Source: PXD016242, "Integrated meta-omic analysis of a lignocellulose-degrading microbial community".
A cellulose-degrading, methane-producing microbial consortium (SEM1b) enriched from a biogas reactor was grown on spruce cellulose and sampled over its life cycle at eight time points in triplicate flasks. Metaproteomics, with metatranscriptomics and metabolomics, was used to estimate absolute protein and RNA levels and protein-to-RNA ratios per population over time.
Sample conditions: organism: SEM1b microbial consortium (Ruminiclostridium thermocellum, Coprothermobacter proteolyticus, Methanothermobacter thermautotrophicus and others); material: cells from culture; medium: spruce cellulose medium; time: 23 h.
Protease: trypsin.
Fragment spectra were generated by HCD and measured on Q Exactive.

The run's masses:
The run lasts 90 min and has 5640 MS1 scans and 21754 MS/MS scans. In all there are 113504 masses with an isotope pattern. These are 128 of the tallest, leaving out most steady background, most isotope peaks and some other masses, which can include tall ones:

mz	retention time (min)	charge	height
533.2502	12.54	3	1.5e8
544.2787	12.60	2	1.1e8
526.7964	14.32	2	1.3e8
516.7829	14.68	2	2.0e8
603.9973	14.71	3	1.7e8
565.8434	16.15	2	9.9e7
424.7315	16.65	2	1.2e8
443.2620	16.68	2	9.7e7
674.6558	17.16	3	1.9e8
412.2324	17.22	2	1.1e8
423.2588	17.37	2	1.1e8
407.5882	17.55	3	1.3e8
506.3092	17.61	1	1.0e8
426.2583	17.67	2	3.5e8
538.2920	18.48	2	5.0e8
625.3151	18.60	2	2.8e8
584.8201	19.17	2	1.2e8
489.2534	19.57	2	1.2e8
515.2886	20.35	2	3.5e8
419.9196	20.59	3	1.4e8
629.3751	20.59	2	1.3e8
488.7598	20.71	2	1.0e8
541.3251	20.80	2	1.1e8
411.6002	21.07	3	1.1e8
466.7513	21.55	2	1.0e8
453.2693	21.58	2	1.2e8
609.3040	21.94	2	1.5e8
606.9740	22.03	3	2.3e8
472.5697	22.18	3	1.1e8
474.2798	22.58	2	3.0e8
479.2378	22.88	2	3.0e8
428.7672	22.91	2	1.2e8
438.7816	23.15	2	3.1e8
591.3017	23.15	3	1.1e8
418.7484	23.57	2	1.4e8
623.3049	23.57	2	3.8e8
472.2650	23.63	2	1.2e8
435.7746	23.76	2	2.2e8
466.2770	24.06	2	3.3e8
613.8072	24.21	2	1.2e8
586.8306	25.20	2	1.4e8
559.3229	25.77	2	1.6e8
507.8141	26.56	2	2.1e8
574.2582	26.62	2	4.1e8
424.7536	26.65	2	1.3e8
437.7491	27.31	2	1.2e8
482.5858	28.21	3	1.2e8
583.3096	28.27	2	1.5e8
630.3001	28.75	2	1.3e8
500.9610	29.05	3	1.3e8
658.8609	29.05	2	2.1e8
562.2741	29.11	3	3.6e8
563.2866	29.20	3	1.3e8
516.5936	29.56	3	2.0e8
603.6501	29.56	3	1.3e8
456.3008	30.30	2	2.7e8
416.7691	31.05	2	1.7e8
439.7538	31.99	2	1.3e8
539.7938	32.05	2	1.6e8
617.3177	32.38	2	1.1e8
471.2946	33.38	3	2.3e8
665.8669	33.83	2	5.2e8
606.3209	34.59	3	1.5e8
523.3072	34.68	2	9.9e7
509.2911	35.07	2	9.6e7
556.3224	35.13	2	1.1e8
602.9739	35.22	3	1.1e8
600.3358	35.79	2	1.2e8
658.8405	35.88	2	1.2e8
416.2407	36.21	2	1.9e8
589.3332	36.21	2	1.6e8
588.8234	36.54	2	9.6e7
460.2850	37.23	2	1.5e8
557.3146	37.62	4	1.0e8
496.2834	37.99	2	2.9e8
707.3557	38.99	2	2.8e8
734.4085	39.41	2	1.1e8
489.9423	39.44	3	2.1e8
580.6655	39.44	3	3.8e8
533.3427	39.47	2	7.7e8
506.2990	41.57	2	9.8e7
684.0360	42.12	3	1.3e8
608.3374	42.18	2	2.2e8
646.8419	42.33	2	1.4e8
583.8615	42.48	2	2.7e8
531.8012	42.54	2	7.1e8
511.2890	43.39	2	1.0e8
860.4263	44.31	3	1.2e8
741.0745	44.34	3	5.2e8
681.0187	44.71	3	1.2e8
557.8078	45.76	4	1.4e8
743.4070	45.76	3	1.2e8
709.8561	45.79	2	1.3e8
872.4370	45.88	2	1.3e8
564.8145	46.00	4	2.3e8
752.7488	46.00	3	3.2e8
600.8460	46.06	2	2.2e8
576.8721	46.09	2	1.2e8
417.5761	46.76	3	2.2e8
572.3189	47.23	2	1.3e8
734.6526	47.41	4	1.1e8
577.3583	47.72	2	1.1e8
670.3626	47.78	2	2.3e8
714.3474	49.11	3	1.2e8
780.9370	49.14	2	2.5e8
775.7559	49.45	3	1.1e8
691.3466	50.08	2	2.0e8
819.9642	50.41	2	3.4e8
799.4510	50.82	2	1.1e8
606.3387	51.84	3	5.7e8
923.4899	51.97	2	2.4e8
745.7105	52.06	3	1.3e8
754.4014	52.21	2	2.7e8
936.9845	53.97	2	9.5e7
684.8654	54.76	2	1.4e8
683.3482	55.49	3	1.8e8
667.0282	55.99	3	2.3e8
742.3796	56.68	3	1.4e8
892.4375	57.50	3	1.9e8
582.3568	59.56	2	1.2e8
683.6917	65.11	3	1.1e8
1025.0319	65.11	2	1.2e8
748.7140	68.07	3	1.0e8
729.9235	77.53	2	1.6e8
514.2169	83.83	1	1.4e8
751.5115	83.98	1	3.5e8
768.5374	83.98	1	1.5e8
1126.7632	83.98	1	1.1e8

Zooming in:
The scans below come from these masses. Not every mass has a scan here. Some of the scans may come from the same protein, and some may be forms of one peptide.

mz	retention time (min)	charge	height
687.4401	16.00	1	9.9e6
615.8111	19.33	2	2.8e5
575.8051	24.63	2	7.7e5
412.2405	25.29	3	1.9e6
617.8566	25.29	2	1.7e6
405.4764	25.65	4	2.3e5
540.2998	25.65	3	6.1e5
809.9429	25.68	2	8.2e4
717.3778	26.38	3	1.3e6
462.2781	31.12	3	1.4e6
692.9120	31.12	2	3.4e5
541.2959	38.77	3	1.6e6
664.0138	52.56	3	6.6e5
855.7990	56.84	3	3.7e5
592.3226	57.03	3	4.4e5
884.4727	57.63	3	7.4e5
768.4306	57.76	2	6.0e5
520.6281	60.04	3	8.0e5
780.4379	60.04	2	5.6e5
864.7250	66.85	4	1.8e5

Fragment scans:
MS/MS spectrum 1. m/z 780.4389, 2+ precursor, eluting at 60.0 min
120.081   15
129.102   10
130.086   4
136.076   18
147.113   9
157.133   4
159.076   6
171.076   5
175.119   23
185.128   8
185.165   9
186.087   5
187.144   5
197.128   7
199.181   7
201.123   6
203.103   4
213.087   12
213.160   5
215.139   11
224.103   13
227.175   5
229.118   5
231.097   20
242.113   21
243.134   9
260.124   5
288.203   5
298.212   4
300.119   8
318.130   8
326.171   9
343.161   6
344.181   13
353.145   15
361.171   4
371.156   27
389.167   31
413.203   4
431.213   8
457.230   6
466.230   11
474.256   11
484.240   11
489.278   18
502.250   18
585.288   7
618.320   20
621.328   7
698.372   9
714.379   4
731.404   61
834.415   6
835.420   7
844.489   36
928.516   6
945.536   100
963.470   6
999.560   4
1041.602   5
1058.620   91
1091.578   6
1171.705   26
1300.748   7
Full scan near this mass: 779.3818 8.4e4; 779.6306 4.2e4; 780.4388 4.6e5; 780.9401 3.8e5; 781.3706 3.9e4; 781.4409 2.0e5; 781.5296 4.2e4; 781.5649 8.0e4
Fragment matches: 175.12 y1 +R, 288.20 y2 +I, 489.28 y4 +NS, 618.32 y5 +E, 731.40 y6 +I, 844.49 y7 +I, 945.54 y8 +T, 1058.62 y9 +I, 1171.71 y10 +I, 1300.75 y11 +E, 159.08 b2 +AS, 260.12 b3 +T, 389.17 b4 +E, 502.25 b5 +I, 714.38 y6-NH3, 928.52 y8-NH3, 1041.60 y9-NH3, 242.11 b3-H2O, 371.16 b4-H2O, 484.24 b5-H2O, 698.37 b7-H2O, 361.17 a4, 474.26 a5, 187.14 internal IT-CO, 197.13 internal IT-H2O, 199.18 internal II-CO, 201.12 internal SI, 203.10 internal TE-CO, 213.09 internal TE-H2O, 215.14 internal IT, 227.18 internal II, 231.10 internal TE, 243.13 internal EI, 300.12 internal STE-H2O, 318.13 internal STE, 326.17 internal TEI-H2O, 344.18 internal TEI, 431.21 internal STEI
Best hit: ASTEIITIIENSIR (confidence 99%)
From: SGNH hydrolase-type esterase domain-containing protein (Cthe_1364, A3DF67, Acetivibrio thermocellus)

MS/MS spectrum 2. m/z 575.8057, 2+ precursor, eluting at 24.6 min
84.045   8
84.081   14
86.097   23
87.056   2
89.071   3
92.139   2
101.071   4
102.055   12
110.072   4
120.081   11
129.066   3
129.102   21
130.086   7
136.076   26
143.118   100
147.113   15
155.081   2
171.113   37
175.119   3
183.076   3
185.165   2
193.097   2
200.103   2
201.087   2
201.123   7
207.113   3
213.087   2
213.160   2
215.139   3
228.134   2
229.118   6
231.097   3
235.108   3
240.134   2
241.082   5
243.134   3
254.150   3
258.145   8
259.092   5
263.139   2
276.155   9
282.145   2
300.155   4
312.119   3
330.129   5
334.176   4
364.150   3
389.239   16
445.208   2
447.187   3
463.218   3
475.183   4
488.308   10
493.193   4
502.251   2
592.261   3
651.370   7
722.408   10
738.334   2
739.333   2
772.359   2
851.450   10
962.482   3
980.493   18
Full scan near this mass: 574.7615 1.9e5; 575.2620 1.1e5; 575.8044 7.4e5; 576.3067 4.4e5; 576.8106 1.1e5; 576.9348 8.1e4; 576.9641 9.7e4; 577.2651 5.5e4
Fragment matches: 147.11 y1 +K, 276.16 y2 +E, 389.24 y3 +L, 488.31 y4 +V, 651.37 y5 +Y, 722.41 y6 +A, 851.45 y7 +E, 980.49 y8 +E, 171.11 b2 +AV, 300.16 b3 +E, 129.10 y1-H2O, 130.09 y1-NH3, 258.15 y2-H2O, 962.48 y8-H2O, 282.15 b3-H2O, 143.12 a2, 183.08 internal EA-H2O, 185.17 internal VL-CO, 201.09 internal EA, 201.12 internal VE-CO, 207.11 internal AY-CO, 213.16 internal VL, 215.14 internal LE-CO, 229.12 internal VE, 231.10 internal EE-CO, 235.11 internal AY, 241.08 internal EE-H2O, 243.13 internal LE, 259.09 internal EE, 263.14 internal YV, 312.12 internal EEA-H2O, 330.13 internal EEA, 334.18 internal AYV, 364.15 internal EAY, 463.22 internal EAYV, 493.19 internal EEAY, 84.05 Imm-E-H2O, 84.08 Imm-K-NH3, 86.10 Imm-L/I, 102.06 Imm-E, 136.08 Imm-Y
Best hit: AVEEAYVLEK (confidence 99%)
From: 2-isopropylmalate synthase (leuA, A3DF94, Acetivibrio thermocellus)

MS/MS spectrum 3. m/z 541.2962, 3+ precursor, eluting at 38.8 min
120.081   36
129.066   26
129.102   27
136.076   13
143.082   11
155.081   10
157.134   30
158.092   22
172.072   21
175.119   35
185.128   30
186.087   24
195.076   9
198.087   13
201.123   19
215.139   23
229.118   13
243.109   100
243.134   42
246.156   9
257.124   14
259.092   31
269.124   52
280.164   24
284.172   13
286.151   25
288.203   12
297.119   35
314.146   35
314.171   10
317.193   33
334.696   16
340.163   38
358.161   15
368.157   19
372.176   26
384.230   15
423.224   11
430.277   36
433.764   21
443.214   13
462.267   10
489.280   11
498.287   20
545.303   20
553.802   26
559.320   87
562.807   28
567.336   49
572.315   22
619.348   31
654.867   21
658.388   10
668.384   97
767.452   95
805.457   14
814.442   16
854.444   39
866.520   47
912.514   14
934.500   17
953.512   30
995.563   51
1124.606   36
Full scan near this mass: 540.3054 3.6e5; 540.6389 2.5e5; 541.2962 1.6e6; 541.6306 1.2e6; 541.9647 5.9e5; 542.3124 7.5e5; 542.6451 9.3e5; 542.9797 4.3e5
Fragment matches: 175.12 y1 +R, 246.16 y2 +A, 317.19 y3 +A, 430.28 y4 +I, 567.34 y5 +H, 284.17 y5(2+), 668.38 y6 +T, 334.70 y6(2+), 767.45 y7 +V, 384.23 y7(2+), 866.52 y8 +V, 433.76 y8(2+), 995.56 y9 +E, 498.29 y9(2+), 1124.61 y10 +E, 562.81 y10(2+), 619.35 y11(2+) +L, 654.87 y12(2+) +A, 129.07 b2 +AG, 243.11 b3 +N, 314.15 b4 +A, 158.09 y1-NH3, 489.28 y9-H2O(2+), 553.80 y10-H2O(2+), 297.12 b4-NH3, 368.16 b5-NH3, 286.15 a4, 143.08 internal AA, 157.13 internal AL-CO, 172.07 internal GN, 185.13 internal AL, 186.09 internal NA, 201.12 internal VT, 215.14 internal LE-CO, 229.12 internal EV, 243.13 internal LE, 257.12 internal NAA, 259.09 internal EE, 314.17 internal ALE, 358.16 internal EEV, 372.18 internal LEE, 443.21 internal ALEE
Best hit: AGNAALEEVVTHIAAR (confidence 99%)
From: 2-isopropylmalate synthase (leuA, A3DF94, Acetivibrio thermocellus)

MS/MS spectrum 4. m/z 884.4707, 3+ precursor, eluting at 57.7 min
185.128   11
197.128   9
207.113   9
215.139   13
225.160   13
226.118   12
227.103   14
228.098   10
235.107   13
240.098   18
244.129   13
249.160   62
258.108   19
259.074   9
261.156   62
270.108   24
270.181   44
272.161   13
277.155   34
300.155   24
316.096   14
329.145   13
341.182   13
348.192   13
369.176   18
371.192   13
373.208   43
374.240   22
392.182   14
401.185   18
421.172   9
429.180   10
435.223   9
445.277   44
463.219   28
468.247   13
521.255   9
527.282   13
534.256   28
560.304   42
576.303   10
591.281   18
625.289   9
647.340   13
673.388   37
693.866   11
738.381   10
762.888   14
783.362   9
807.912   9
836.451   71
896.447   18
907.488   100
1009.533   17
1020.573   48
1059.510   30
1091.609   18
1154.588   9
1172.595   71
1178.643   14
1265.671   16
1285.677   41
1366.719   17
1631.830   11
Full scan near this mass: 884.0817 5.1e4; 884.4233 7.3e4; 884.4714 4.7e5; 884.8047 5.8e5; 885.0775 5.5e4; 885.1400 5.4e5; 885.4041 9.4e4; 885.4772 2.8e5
Fragment matches: 261.16 y2 +NK, 374.24 y3 +I, 445.28 y4 +A, 560.30 y5 +D, 673.39 y6 +I, 836.45 y7 +Y, 907.49 y8 +A, 1020.57 y9 +I, 1091.61 y10 +A, 1178.64 y11 +S, 1265.67 y12 +S, 1366.72 y13 +T, 277.16 b2 +LY, 435.22 b4 +TG, 1059.51 b10, 1172.60 b11 +I, 1285.68 b12 +I, 693.87 b13(2+) +T, 1631.83 b16 +SSA, 244.13 y2-NH3, 521.26 b10-H2O(2+), 1154.59 b11-H2O, 249.16 a2, 185.13 internal AI, 197.13 internal IT-H2O, 207.11 internal AY-CO, 215.14 internal IT, 235.11 internal AY, 272.16 internal TGI, 300.16 internal IDA, 348.19 internal IAY, 392.18 internal YID, 463.22 internal AYID
Best hit: LYTGIGTHTDIITSSAIAYIDAINK (confidence 99%)
From: 2-isopropylmalate synthase (leuA, A3DF94, Acetivibrio thermocellus)

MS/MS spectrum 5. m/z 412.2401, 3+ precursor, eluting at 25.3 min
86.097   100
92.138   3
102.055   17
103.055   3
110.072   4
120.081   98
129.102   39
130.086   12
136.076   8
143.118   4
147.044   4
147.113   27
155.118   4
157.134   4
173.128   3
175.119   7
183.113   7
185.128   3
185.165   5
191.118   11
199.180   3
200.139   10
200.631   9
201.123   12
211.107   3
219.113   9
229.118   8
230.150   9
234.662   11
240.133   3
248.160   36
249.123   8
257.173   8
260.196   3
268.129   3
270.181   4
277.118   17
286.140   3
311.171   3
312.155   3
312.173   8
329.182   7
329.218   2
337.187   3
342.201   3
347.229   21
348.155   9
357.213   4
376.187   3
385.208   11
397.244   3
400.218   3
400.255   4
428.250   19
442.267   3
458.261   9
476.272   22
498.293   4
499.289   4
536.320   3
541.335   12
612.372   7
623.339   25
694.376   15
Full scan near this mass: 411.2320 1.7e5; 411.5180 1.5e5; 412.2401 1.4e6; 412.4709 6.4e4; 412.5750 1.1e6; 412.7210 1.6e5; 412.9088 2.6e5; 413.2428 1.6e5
Fragment matches: 147.11 y1 +K, 248.16 y2 +T, 347.23 y3 +V, 476.27 y4 +E, 623.34 y5 +F, 312.17 y5(2+), 694.38 y6 +A, 200.14 b2 +AK, 329.18 b3 +E, 428.25 b4 +V, 541.34 b5 +L, 612.37 b6 +A, 129.10 y1-H2O, 130.09 y1-NH3, 230.15 y2-H2O, 329.22 y3-H2O, 458.26 y4-H2O, 183.11 b2-NH3, 311.17 b3-H2O, 312.16 b3-NH3, 400.26 a4, 157.13 internal LA-CO, 173.13 internal VT-CO, 185.13 internal LA, 191.12 internal AF-CO, 201.12 internal VT, 211.11 internal EV-H2O, 219.11 internal AF, 229.12 internal EV, 249.12 internal FE-CO, 277.12 internal FE, 342.20 internal EVL, 348.16 internal AFE, 357.21 internal KEV, 376.19 internal FEV, 86.10 Imm-L/I, 102.06 Imm-E, 120.08 Imm-F
Best hit: AKEVLAFEVTK (confidence 99%)
From: Tyrosine--tRNA ligase (tyrS, A0A1H2XM92, Tepidimicrobium xylanilyticum)

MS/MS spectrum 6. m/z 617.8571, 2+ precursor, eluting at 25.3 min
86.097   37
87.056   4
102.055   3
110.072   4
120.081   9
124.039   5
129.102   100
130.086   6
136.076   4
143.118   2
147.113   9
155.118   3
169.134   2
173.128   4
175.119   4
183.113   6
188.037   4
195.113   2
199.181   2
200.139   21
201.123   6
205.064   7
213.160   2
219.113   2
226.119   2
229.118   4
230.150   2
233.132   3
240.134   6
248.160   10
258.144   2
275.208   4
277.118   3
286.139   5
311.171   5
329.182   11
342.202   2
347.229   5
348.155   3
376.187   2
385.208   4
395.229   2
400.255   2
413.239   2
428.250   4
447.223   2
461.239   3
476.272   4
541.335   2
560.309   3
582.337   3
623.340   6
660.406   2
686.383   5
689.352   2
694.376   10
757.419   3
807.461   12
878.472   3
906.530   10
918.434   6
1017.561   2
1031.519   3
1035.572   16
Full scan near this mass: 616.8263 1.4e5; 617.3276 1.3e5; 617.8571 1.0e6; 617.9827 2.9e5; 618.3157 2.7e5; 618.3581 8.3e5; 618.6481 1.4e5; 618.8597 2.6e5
The same neutral mass as scan 5, at another charge and at about the same time. The peaks in common include that scan's b4, b5, y1, y2, y3, y4, y5 and y6.
Fragment matches: 147.11 y1 +K, 248.16 y2 +T, 347.23 y3 +V, 476.27 y4 +E, 623.34 y5 +F, 694.38 y6 +A, 807.46 y7 +L, 906.53 y8 +V, 1035.57 y9 +E, 582.34 y10(2+) +K, 200.14 b2 +AK, 329.18 b3 +E, 428.25 b4 +V, 541.34 b5 +L, 129.10 y1-H2O, 130.09 y1-NH3, 230.15 y2-H2O, 395.23 y7-H2O(2+), 1017.56 y9-H2O, 183.11 b2-NH3, 311.17 b3-H2O, 400.26 a4, 173.13 internal VT-CO, 201.12 internal VT, 213.16 internal VL, 219.11 internal AF, 229.12 internal EV, 240.13 internal KE-H2O, 258.14 internal KE, 277.12 internal FE, 342.20 internal EVL, 348.16 internal AFE, 376.19 internal FEV, 413.24 internal EVLA, 447.22 internal AFEV, 461.24 internal LAFE, 86.10 Imm-L/I, 102.06 Imm-E, 120.08 Imm-F
Best hit: AKEVLAFEVTK (confidence 99%)
From: Tyrosine--tRNA ligase (tyrS, A0A1H2XM92, Tepidimicrobium xylanilyticum)

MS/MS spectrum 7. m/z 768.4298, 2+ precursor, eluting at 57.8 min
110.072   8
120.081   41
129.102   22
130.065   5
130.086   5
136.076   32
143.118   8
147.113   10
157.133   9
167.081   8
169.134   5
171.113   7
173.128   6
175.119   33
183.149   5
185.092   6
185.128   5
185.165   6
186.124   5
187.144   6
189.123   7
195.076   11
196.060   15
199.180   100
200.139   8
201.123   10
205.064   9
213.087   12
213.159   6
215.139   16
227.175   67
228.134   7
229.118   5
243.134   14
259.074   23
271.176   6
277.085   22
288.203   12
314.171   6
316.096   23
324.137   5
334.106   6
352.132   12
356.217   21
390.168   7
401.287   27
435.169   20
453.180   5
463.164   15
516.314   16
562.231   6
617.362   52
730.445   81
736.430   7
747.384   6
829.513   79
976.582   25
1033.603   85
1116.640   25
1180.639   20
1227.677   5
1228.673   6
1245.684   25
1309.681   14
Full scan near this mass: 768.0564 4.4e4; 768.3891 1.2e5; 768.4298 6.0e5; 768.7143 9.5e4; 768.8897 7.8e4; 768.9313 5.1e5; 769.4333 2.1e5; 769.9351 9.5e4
Fragment matches: 175.12 y1 +R, 288.20 y2 +I, 401.29 y3 +I, 516.31 y4 +D, 617.36 y5 +T, 730.45 y6 +I, 829.51 y7 +V, 976.58 y8 +F, 1033.60 y9 +G, 1180.64 y10 +M(+15.99), 1309.68 y11 +E, 227.18 b2 +LL, 356.22 b3 +E, 271.18 y2-NH3, 1116.64 y10-CH4SO, 1245.68 y11-CH4SO, 199.18 a2, 736.43 prec-CH4SO(2+), 185.17 internal VI-CO, 187.14 internal IT-CO, 201.12 internal DI-CO, 205.06 internal M(+15.99)G, 213.16 internal VI, 215.14 internal IT, 229.12 internal DI, 243.13 internal LE, 259.07 internal EM(+15.99)-H2O, 277.09 internal EM(+15.99), 316.10 internal EM(+15.99)G-H2O, 334.11 internal EM(+15.99)G, 352.13 internal M(+15.99)GF, 390.17 internal LEM(+15.99), 120.08 Imm-F
Best hit: LLEM(+15.99)GFVITDIIR (confidence 99%)
From: N(4)-bis(aminopropyl)spermidine synthase (bpsA, B5Y8E1, Coprothermobacter proteolyticus)

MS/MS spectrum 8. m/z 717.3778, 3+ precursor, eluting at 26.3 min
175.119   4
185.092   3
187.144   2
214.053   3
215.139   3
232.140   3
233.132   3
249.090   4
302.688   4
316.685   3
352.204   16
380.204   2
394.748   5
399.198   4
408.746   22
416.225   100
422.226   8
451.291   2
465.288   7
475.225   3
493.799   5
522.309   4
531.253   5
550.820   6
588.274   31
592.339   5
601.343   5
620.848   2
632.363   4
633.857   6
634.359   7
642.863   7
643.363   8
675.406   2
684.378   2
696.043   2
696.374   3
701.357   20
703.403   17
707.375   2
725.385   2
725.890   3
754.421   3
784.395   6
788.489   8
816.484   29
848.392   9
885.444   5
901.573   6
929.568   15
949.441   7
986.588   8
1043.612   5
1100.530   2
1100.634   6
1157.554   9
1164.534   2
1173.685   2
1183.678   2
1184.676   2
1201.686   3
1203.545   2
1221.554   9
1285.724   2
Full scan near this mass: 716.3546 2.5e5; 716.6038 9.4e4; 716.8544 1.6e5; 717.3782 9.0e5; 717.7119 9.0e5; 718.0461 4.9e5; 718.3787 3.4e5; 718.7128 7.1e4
Fragment matches: no ion series assigned
Best hit: not identified

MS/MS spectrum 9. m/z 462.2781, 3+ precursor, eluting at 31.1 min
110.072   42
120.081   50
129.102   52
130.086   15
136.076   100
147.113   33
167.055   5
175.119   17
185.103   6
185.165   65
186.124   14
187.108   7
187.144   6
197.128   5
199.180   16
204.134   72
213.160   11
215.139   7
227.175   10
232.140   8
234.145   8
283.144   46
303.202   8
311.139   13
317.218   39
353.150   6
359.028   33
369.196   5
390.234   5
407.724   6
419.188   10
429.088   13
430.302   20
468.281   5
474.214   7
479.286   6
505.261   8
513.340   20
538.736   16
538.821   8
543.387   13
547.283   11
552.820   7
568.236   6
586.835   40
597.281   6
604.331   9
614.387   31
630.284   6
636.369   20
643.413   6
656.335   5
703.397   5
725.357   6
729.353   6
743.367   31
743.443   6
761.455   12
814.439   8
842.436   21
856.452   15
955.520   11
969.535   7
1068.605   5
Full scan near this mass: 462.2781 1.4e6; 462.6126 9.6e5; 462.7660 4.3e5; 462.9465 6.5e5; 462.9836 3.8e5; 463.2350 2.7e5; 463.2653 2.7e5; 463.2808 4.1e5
Fragment matches: 147.11 y1 +K, 204.13 y2 +G, 317.22 y3 +L, 430.30 y4 +L, 543.39 y5 +I, 586.84 y11(2+), 636.37 y12(2+) +V, 213.16 b2 +LV, 656.34 b6, 743.37 b7 +S, 842.44 b8 +V, 955.52 b9 +I, 1068.61 b10 +L, 129.10 y1-H2O, 130.09 y1-NH3, 186.12 y2-H2O, 187.11 y2-NH3, 725.36 b7-H2O, 185.17 a2, 814.44 a8
Best hit: LVGRDDSVILLGK (confidence 99%)
From: 2-isopropylmalate synthase (leuA, A3DF94, Acetivibrio thermocellus)

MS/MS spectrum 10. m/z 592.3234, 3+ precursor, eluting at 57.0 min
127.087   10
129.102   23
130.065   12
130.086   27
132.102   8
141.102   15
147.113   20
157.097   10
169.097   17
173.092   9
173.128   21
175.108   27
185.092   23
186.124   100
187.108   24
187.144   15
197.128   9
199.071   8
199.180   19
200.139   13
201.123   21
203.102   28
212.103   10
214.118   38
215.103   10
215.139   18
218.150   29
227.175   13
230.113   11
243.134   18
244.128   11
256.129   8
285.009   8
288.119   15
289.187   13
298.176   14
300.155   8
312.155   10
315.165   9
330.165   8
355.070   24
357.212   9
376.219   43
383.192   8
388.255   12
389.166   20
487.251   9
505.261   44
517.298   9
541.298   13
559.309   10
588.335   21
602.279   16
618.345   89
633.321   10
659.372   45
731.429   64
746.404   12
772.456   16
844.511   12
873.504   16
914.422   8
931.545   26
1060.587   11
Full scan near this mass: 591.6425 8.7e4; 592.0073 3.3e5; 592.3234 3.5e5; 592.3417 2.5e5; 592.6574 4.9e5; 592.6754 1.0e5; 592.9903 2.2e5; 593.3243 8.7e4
Fragment matches: 147.11 y1 +K, 218.15 y2 +A, 289.19 y3 +A, 376.22 y4 +S, 505.26 y5 +E, 618.35 y6 +I, 731.43 y7 +I, 844.51 y8 +L, 931.55 y9 +S, 1060.59 y10 +E, 214.12 b2 +NV, 315.17 b3 +T, 487.25 b5 +TA, 602.28 b6 +D, 129.10 y1-H2O, 130.09 y1-NH3, 200.14 y2-H2O, 201.12 y2-NH3, 244.13 y5-H2O(2+), 357.21 y7-H2O(2+), 186.12 a2, 173.09 internal TA, 175.11 internal TT-CO, 185.09 internal TT-H2O, 199.18 internal LI-CO, 203.10 internal TT, 212.10 internal SAA-H2O, 215.14 internal LE-CO, 227.18 internal LI, 230.11 internal SAA, 243.13 internal LE, 288.12 internal TAD, 300.16 internal ADL, 312.16 internal LES-H2O, 330.17 internal LES, 389.17 internal TTAD
Best hit: NVTTADLESLIIESAAK (confidence 99%)
From: 2-isopropylmalate synthase (leuA, A3DF94, Acetivibrio thermocellus)

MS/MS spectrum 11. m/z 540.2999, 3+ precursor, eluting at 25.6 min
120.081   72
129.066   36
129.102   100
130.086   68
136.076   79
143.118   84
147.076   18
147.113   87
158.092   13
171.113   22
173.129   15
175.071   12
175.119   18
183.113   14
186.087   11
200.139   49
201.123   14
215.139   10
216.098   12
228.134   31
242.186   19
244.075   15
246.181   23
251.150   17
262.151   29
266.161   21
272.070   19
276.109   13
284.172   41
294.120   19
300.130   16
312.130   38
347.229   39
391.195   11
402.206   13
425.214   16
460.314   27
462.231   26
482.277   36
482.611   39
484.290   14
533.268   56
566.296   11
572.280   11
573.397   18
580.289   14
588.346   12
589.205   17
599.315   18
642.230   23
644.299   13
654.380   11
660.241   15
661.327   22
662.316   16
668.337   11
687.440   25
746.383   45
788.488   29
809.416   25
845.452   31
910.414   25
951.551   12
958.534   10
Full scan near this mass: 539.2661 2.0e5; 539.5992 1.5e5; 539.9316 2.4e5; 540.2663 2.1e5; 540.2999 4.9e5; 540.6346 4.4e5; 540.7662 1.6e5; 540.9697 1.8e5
Fragment matches: 147.11 y1 +K, 246.18 y2 +V, 347.23 y3 +T, 460.31 y4 +I, 573.40 y5 +L, 687.44 y6 +N, 788.49 y7 +T, 951.55 y8 +Y, 654.38 y11(2+) +LDK, 482.28 y12(3+) +H, 175.07 b2 +SS, 312.13 b3 +H, 425.21 b4 +L, 668.34 b6 +DK, 580.29 b10(2+), 129.10 y1-H2O, 130.09 y1-NH3, 294.12 b3-H2O, 147.08 a2, 136.08 Imm-Y, 482.61 y12(3+) iso1
Best hit: SSHLDKYTNLITVK (confidence 99%)
From: D-3-phosphoglycerate dehydrogenase (serA, L7VNB8, Thermoclostridium stercorarium)

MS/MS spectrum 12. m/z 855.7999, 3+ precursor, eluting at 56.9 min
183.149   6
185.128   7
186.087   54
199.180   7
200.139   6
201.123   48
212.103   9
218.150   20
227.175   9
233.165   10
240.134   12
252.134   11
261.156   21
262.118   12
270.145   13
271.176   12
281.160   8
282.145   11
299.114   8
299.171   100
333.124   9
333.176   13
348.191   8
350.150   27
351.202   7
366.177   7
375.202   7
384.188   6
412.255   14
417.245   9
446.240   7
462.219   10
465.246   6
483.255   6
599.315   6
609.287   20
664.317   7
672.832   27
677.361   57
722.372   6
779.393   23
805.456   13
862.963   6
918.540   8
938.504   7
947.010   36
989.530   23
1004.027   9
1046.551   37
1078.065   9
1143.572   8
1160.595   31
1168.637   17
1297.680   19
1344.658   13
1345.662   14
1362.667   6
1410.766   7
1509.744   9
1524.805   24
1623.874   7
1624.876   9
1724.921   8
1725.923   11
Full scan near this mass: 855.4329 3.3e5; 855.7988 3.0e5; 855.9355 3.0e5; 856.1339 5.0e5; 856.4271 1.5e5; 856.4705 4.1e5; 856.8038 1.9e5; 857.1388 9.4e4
Fragment matches: 261.16 y2 +NK, 417.25 y4 +GV, 677.36 y6 +PY, 805.46 y7 +K, 918.54 y8 +L, 1168.64 y10 +SY, 1297.68 y11 +E, 1410.77 y12 +L, 1524.81 y13 +N, 1623.87 y14 +V, 1724.92 y15 +T, 862.96 y15(2+), 947.01 y17(2+) +PA, 1004.03 y18(2+) +N, 186.09 b2 +NA, 299.17 b3 +I, 412.26 b4 +L, 938.50 y17-NH3(2+), 281.16 b3-H2O, 282.15 b3-NH3, 271.18 a3, 185.13 internal AI, 199.18 internal IL-CO, 201.12 internal TV, 212.10 internal NP, 227.18 internal IL, 252.13 internal PAT-H2O, 262.12 internal FN, 270.15 internal PAT, 375.20 internal LFN, 384.19 internal NPAT, 446.24 internal KPYG, 483.26 internal PATVN, 1624.88 y14 iso1, 1725.92 y15 iso1
Best hit: NAILFNPATVNLESYLKPYGVNK (confidence 99%)
From: DUF2974 domain-containing protein (Cthe_0002, A3DBB5, Acetivibrio thermocellus)

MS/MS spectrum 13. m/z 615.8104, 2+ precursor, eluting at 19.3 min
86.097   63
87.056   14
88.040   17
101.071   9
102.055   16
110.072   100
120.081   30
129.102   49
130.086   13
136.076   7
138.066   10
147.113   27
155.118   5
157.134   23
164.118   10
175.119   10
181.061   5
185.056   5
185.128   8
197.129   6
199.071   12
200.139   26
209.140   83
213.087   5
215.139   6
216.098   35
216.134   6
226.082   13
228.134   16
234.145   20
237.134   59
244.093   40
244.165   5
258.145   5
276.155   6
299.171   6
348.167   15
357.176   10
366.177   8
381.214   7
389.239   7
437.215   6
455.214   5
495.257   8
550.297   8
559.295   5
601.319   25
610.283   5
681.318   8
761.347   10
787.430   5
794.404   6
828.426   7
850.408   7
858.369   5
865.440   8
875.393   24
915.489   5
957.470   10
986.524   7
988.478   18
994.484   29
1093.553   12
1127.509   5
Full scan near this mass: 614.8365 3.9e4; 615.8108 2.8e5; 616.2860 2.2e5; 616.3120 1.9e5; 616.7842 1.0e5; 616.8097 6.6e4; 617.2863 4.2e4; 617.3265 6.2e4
Fragment matches: no ion series assigned
Best hit: no peptide assigned

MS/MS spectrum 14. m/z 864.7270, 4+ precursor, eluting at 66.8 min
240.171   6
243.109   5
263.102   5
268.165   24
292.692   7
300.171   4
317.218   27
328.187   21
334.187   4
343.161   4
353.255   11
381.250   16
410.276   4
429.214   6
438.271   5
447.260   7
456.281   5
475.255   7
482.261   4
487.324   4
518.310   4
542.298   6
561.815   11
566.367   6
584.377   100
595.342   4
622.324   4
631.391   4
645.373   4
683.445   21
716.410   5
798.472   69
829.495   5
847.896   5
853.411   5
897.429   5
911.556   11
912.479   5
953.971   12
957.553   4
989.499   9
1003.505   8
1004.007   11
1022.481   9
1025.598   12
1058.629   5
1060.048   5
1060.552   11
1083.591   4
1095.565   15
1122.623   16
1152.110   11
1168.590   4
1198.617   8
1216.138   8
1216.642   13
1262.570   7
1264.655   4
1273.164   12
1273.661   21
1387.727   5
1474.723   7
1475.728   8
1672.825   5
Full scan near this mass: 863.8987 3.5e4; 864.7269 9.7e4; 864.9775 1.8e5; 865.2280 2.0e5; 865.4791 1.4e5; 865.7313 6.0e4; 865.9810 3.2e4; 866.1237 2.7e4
Fragment matches: 317.22 y3 +IGK, 487.32 y5 +GI, 584.38 y6 +P, 292.69 y6(2+), 683.45 y7 +V, 798.47 y8 +D, 911.56 y9 +I, 456.28 y9(2+), 1025.60 y10 +N, 328.19 b3 +IVD, 475.26 b4 +F, 622.32 b5 +F, 1083.59 b9, 542.30 b9(2+), 1198.62 b10 +D, 1474.72 b12 +FE, 1672.83 b14 +PT, 953.97 b16(2+) +PH, 1003.51 b17(2+) +V, 1060.05 b18(2+) +L, 1095.57 b19(2+) +A, 1152.11 b20(2+) +L, 1216.14 b21(2+) +Q, 1273.16 b22(2+) +N, 1264.66 b22-NH3(2+), 447.26 a4, 243.11 internal QN, 263.10 internal DF, 268.17 internal PGI, 334.19 internal PHV, 343.16 internal NID, 381.25 internal PGII, 438.27 internal PGIIG, 518.31 internal PHVLA, 631.39 internal PHVLAL, 645.37 internal PTPHVL, 1004.01 b17(2+) iso1, 1060.55 b18(2+) iso1, 1216.64 b21(2+) iso1, 1273.66 b22(2+) iso1, 1475.73 b12 iso1
Best hit: IVDFFGYKLDFEPTPHVLALQNIDVPGIIGK (confidence 99%)
From: D-3-phosphoglycerate dehydrogenase (serA, L7VNB8, Thermoclostridium stercorarium)

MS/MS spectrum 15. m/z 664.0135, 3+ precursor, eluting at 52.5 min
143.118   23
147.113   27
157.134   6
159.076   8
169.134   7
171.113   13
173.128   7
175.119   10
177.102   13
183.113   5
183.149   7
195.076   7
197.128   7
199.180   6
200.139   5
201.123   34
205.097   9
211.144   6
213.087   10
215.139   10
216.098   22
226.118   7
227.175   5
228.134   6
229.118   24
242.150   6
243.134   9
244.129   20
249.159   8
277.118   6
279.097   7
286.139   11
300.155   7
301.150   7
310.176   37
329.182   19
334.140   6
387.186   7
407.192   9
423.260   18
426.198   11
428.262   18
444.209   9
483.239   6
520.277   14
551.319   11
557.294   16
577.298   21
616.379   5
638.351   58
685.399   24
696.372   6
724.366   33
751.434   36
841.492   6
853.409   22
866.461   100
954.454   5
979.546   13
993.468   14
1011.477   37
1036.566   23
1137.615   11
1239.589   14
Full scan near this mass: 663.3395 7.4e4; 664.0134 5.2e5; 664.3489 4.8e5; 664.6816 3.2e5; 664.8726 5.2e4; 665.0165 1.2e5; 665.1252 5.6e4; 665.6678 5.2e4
Fragment matches: 147.11 y1 +K, 310.18 y2 +Y, 423.26 y3 +L, 551.32 y4 +Q, 638.35 y5 +S, 751.43 y6 +L, 866.46 y7 +D, 979.55 y8 +I, 1036.57 y9 +G, 1137.62 y10 +T, 244.13 b2 +KD, 407.19 b3 +Y, 520.28 b4 +L, 577.30 b5 +G, 724.37 b6 +F, 853.41 b7 +E, 954.45 b8 +T, 1011.48 b9 +G, 1239.59 b11 +ID, 226.12 b2-H2O, 993.47 b9-H2O, 696.37 a6, 143.12 internal LG-CO, 159.08 internal TG, 171.11 internal LG, 173.13 internal LS-CO, 177.10 internal GF-CO, 183.11 internal LS-H2O, 201.12 internal LS, 205.10 internal GF, 216.10 internal SQ, 229.12 internal ID, 242.15 internal QL, 277.12 internal FE, 279.10 internal DY, 286.14 internal GID, 329.18 internal LSQ, 334.14 internal GFE, 387.19 internal TGID, 444.21 internal DLSQ
Best hit: KDYLGFETGIDLSQLYK (confidence 99%)
From: 2-isopropylmalate synthase (leuA, A3DF94, Acetivibrio thermocellus)

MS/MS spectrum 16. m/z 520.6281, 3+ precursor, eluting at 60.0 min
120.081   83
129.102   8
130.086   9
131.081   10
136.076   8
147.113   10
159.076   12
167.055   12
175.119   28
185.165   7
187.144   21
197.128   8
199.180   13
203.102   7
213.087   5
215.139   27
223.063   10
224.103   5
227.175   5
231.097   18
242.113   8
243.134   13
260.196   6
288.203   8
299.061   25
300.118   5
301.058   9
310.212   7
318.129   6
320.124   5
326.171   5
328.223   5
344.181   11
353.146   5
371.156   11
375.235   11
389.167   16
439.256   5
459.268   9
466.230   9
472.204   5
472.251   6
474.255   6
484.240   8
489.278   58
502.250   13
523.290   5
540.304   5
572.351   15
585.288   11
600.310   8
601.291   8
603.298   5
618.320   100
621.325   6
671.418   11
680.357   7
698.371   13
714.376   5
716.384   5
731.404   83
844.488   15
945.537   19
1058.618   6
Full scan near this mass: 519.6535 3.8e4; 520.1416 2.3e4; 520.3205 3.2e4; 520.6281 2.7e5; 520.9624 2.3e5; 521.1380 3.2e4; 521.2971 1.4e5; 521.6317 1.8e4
The same neutral mass as scan 1, in a different charge state and at about the same time. Shared peaks include scan 1's y1, y2, y4, y5, y6, y7, y8 and y9.
Fragment matches: 175.12 y1 +R, 288.20 y2 +I, 375.24 y3 +S, 489.28 y4 +N, 618.32 y5 +E, 731.40 y6 +I, 844.49 y7 +I, 945.54 y8 +T, 1058.62 y9 +I, 159.08 b2 +AS, 389.17 b4 +TE, 502.25 b5 +I, 716.38 b7 +IT, 472.25 y4-NH3, 600.31 y5-H2O, 601.29 y5-NH3, 714.38 y6-NH3, 242.11 b3-H2O, 371.16 b4-H2O, 484.24 b5-H2O, 698.37 b7-H2O, 131.08 a2, 474.26 a5, 187.14 internal IT-CO, 197.13 internal IT-H2O, 199.18 internal II-CO, 203.10 internal TE-CO, 213.09 internal TE-H2O, 215.14 internal IT, 227.18 internal II, 231.10 internal TE, 243.13 internal EI, 300.12 internal STE-H2O, 310.21 internal IIT-H2O, 318.13 internal STE, 326.17 internal TEI-H2O, 328.22 internal IIT, 344.18 internal TEI
Best hit: ASTEIITIIENSIR (confidence 99%)
From: SGNH hydrolase-type esterase domain-containing protein (Cthe_1364, A3DF67, Acetivibrio thermocellus)

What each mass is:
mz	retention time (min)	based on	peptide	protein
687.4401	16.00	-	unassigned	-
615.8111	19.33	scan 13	unassigned	-
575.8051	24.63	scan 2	AVEEAYVLEK	leuA
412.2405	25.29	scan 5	AKEVLAFEVTK	tyrS
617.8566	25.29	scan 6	AKEVLAFEVTK	tyrS
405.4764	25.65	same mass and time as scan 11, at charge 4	SSHLDKYTNLITVK	serA
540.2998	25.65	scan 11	SSHLDKYTNLITVK	serA
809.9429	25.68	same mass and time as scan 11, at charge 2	SSHLDKYTNLITVK	serA
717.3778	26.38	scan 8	unassigned	-
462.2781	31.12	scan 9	LVGRDDSVILLGK	leuA
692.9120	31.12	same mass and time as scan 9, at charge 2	LVGRDDSVILLGK	leuA
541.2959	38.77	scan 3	AGNAALEEVVTHIAAR	leuA
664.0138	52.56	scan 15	KDYLGFETGIDLSQLYK	leuA
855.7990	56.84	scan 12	NAILFNPATVNLESYLKPYGVNK	DUF2974 domain-containing protein (A3DBB5)
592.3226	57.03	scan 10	NVTTADLESLIIESAAK	leuA
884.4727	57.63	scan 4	LYTGIGTHTDIITSSAIAYIDAINK	leuA
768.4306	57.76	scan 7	LLEM(+15.99)GFVITDIIR	bpsA
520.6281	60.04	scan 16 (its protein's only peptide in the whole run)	ASTEIITIIENSIR	SGNH hydrolase-type esterase domain-containing protein (A3DF67) (rests on one peptide)
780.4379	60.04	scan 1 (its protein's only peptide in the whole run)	ASTEIITIIENSIR	SGNH hydrolase-type esterase domain-containing protein (A3DF67) (rests on one peptide)
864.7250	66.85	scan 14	IVDFFGYKLDFEPTPHVLALQNIDVPGIIGK	serA

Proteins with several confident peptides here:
- Scans 2, 3, 4, 9, 10 and 15: 6 peptides of 2-isopropylmalate synthase (leuA, A3DF94, Acetivibrio thermocellus). These scans cover residues 235-267, 317-329, 368-394 and 476-500 of its 511 residues.
- Scans 11 and 14: 2 peptides of D-3-phosphoglycerate dehydrogenase (serA, L7VNB8, Thermoclostridium stercorarium). These scans cover residues 411-424 and 446-476 of its 534 residues.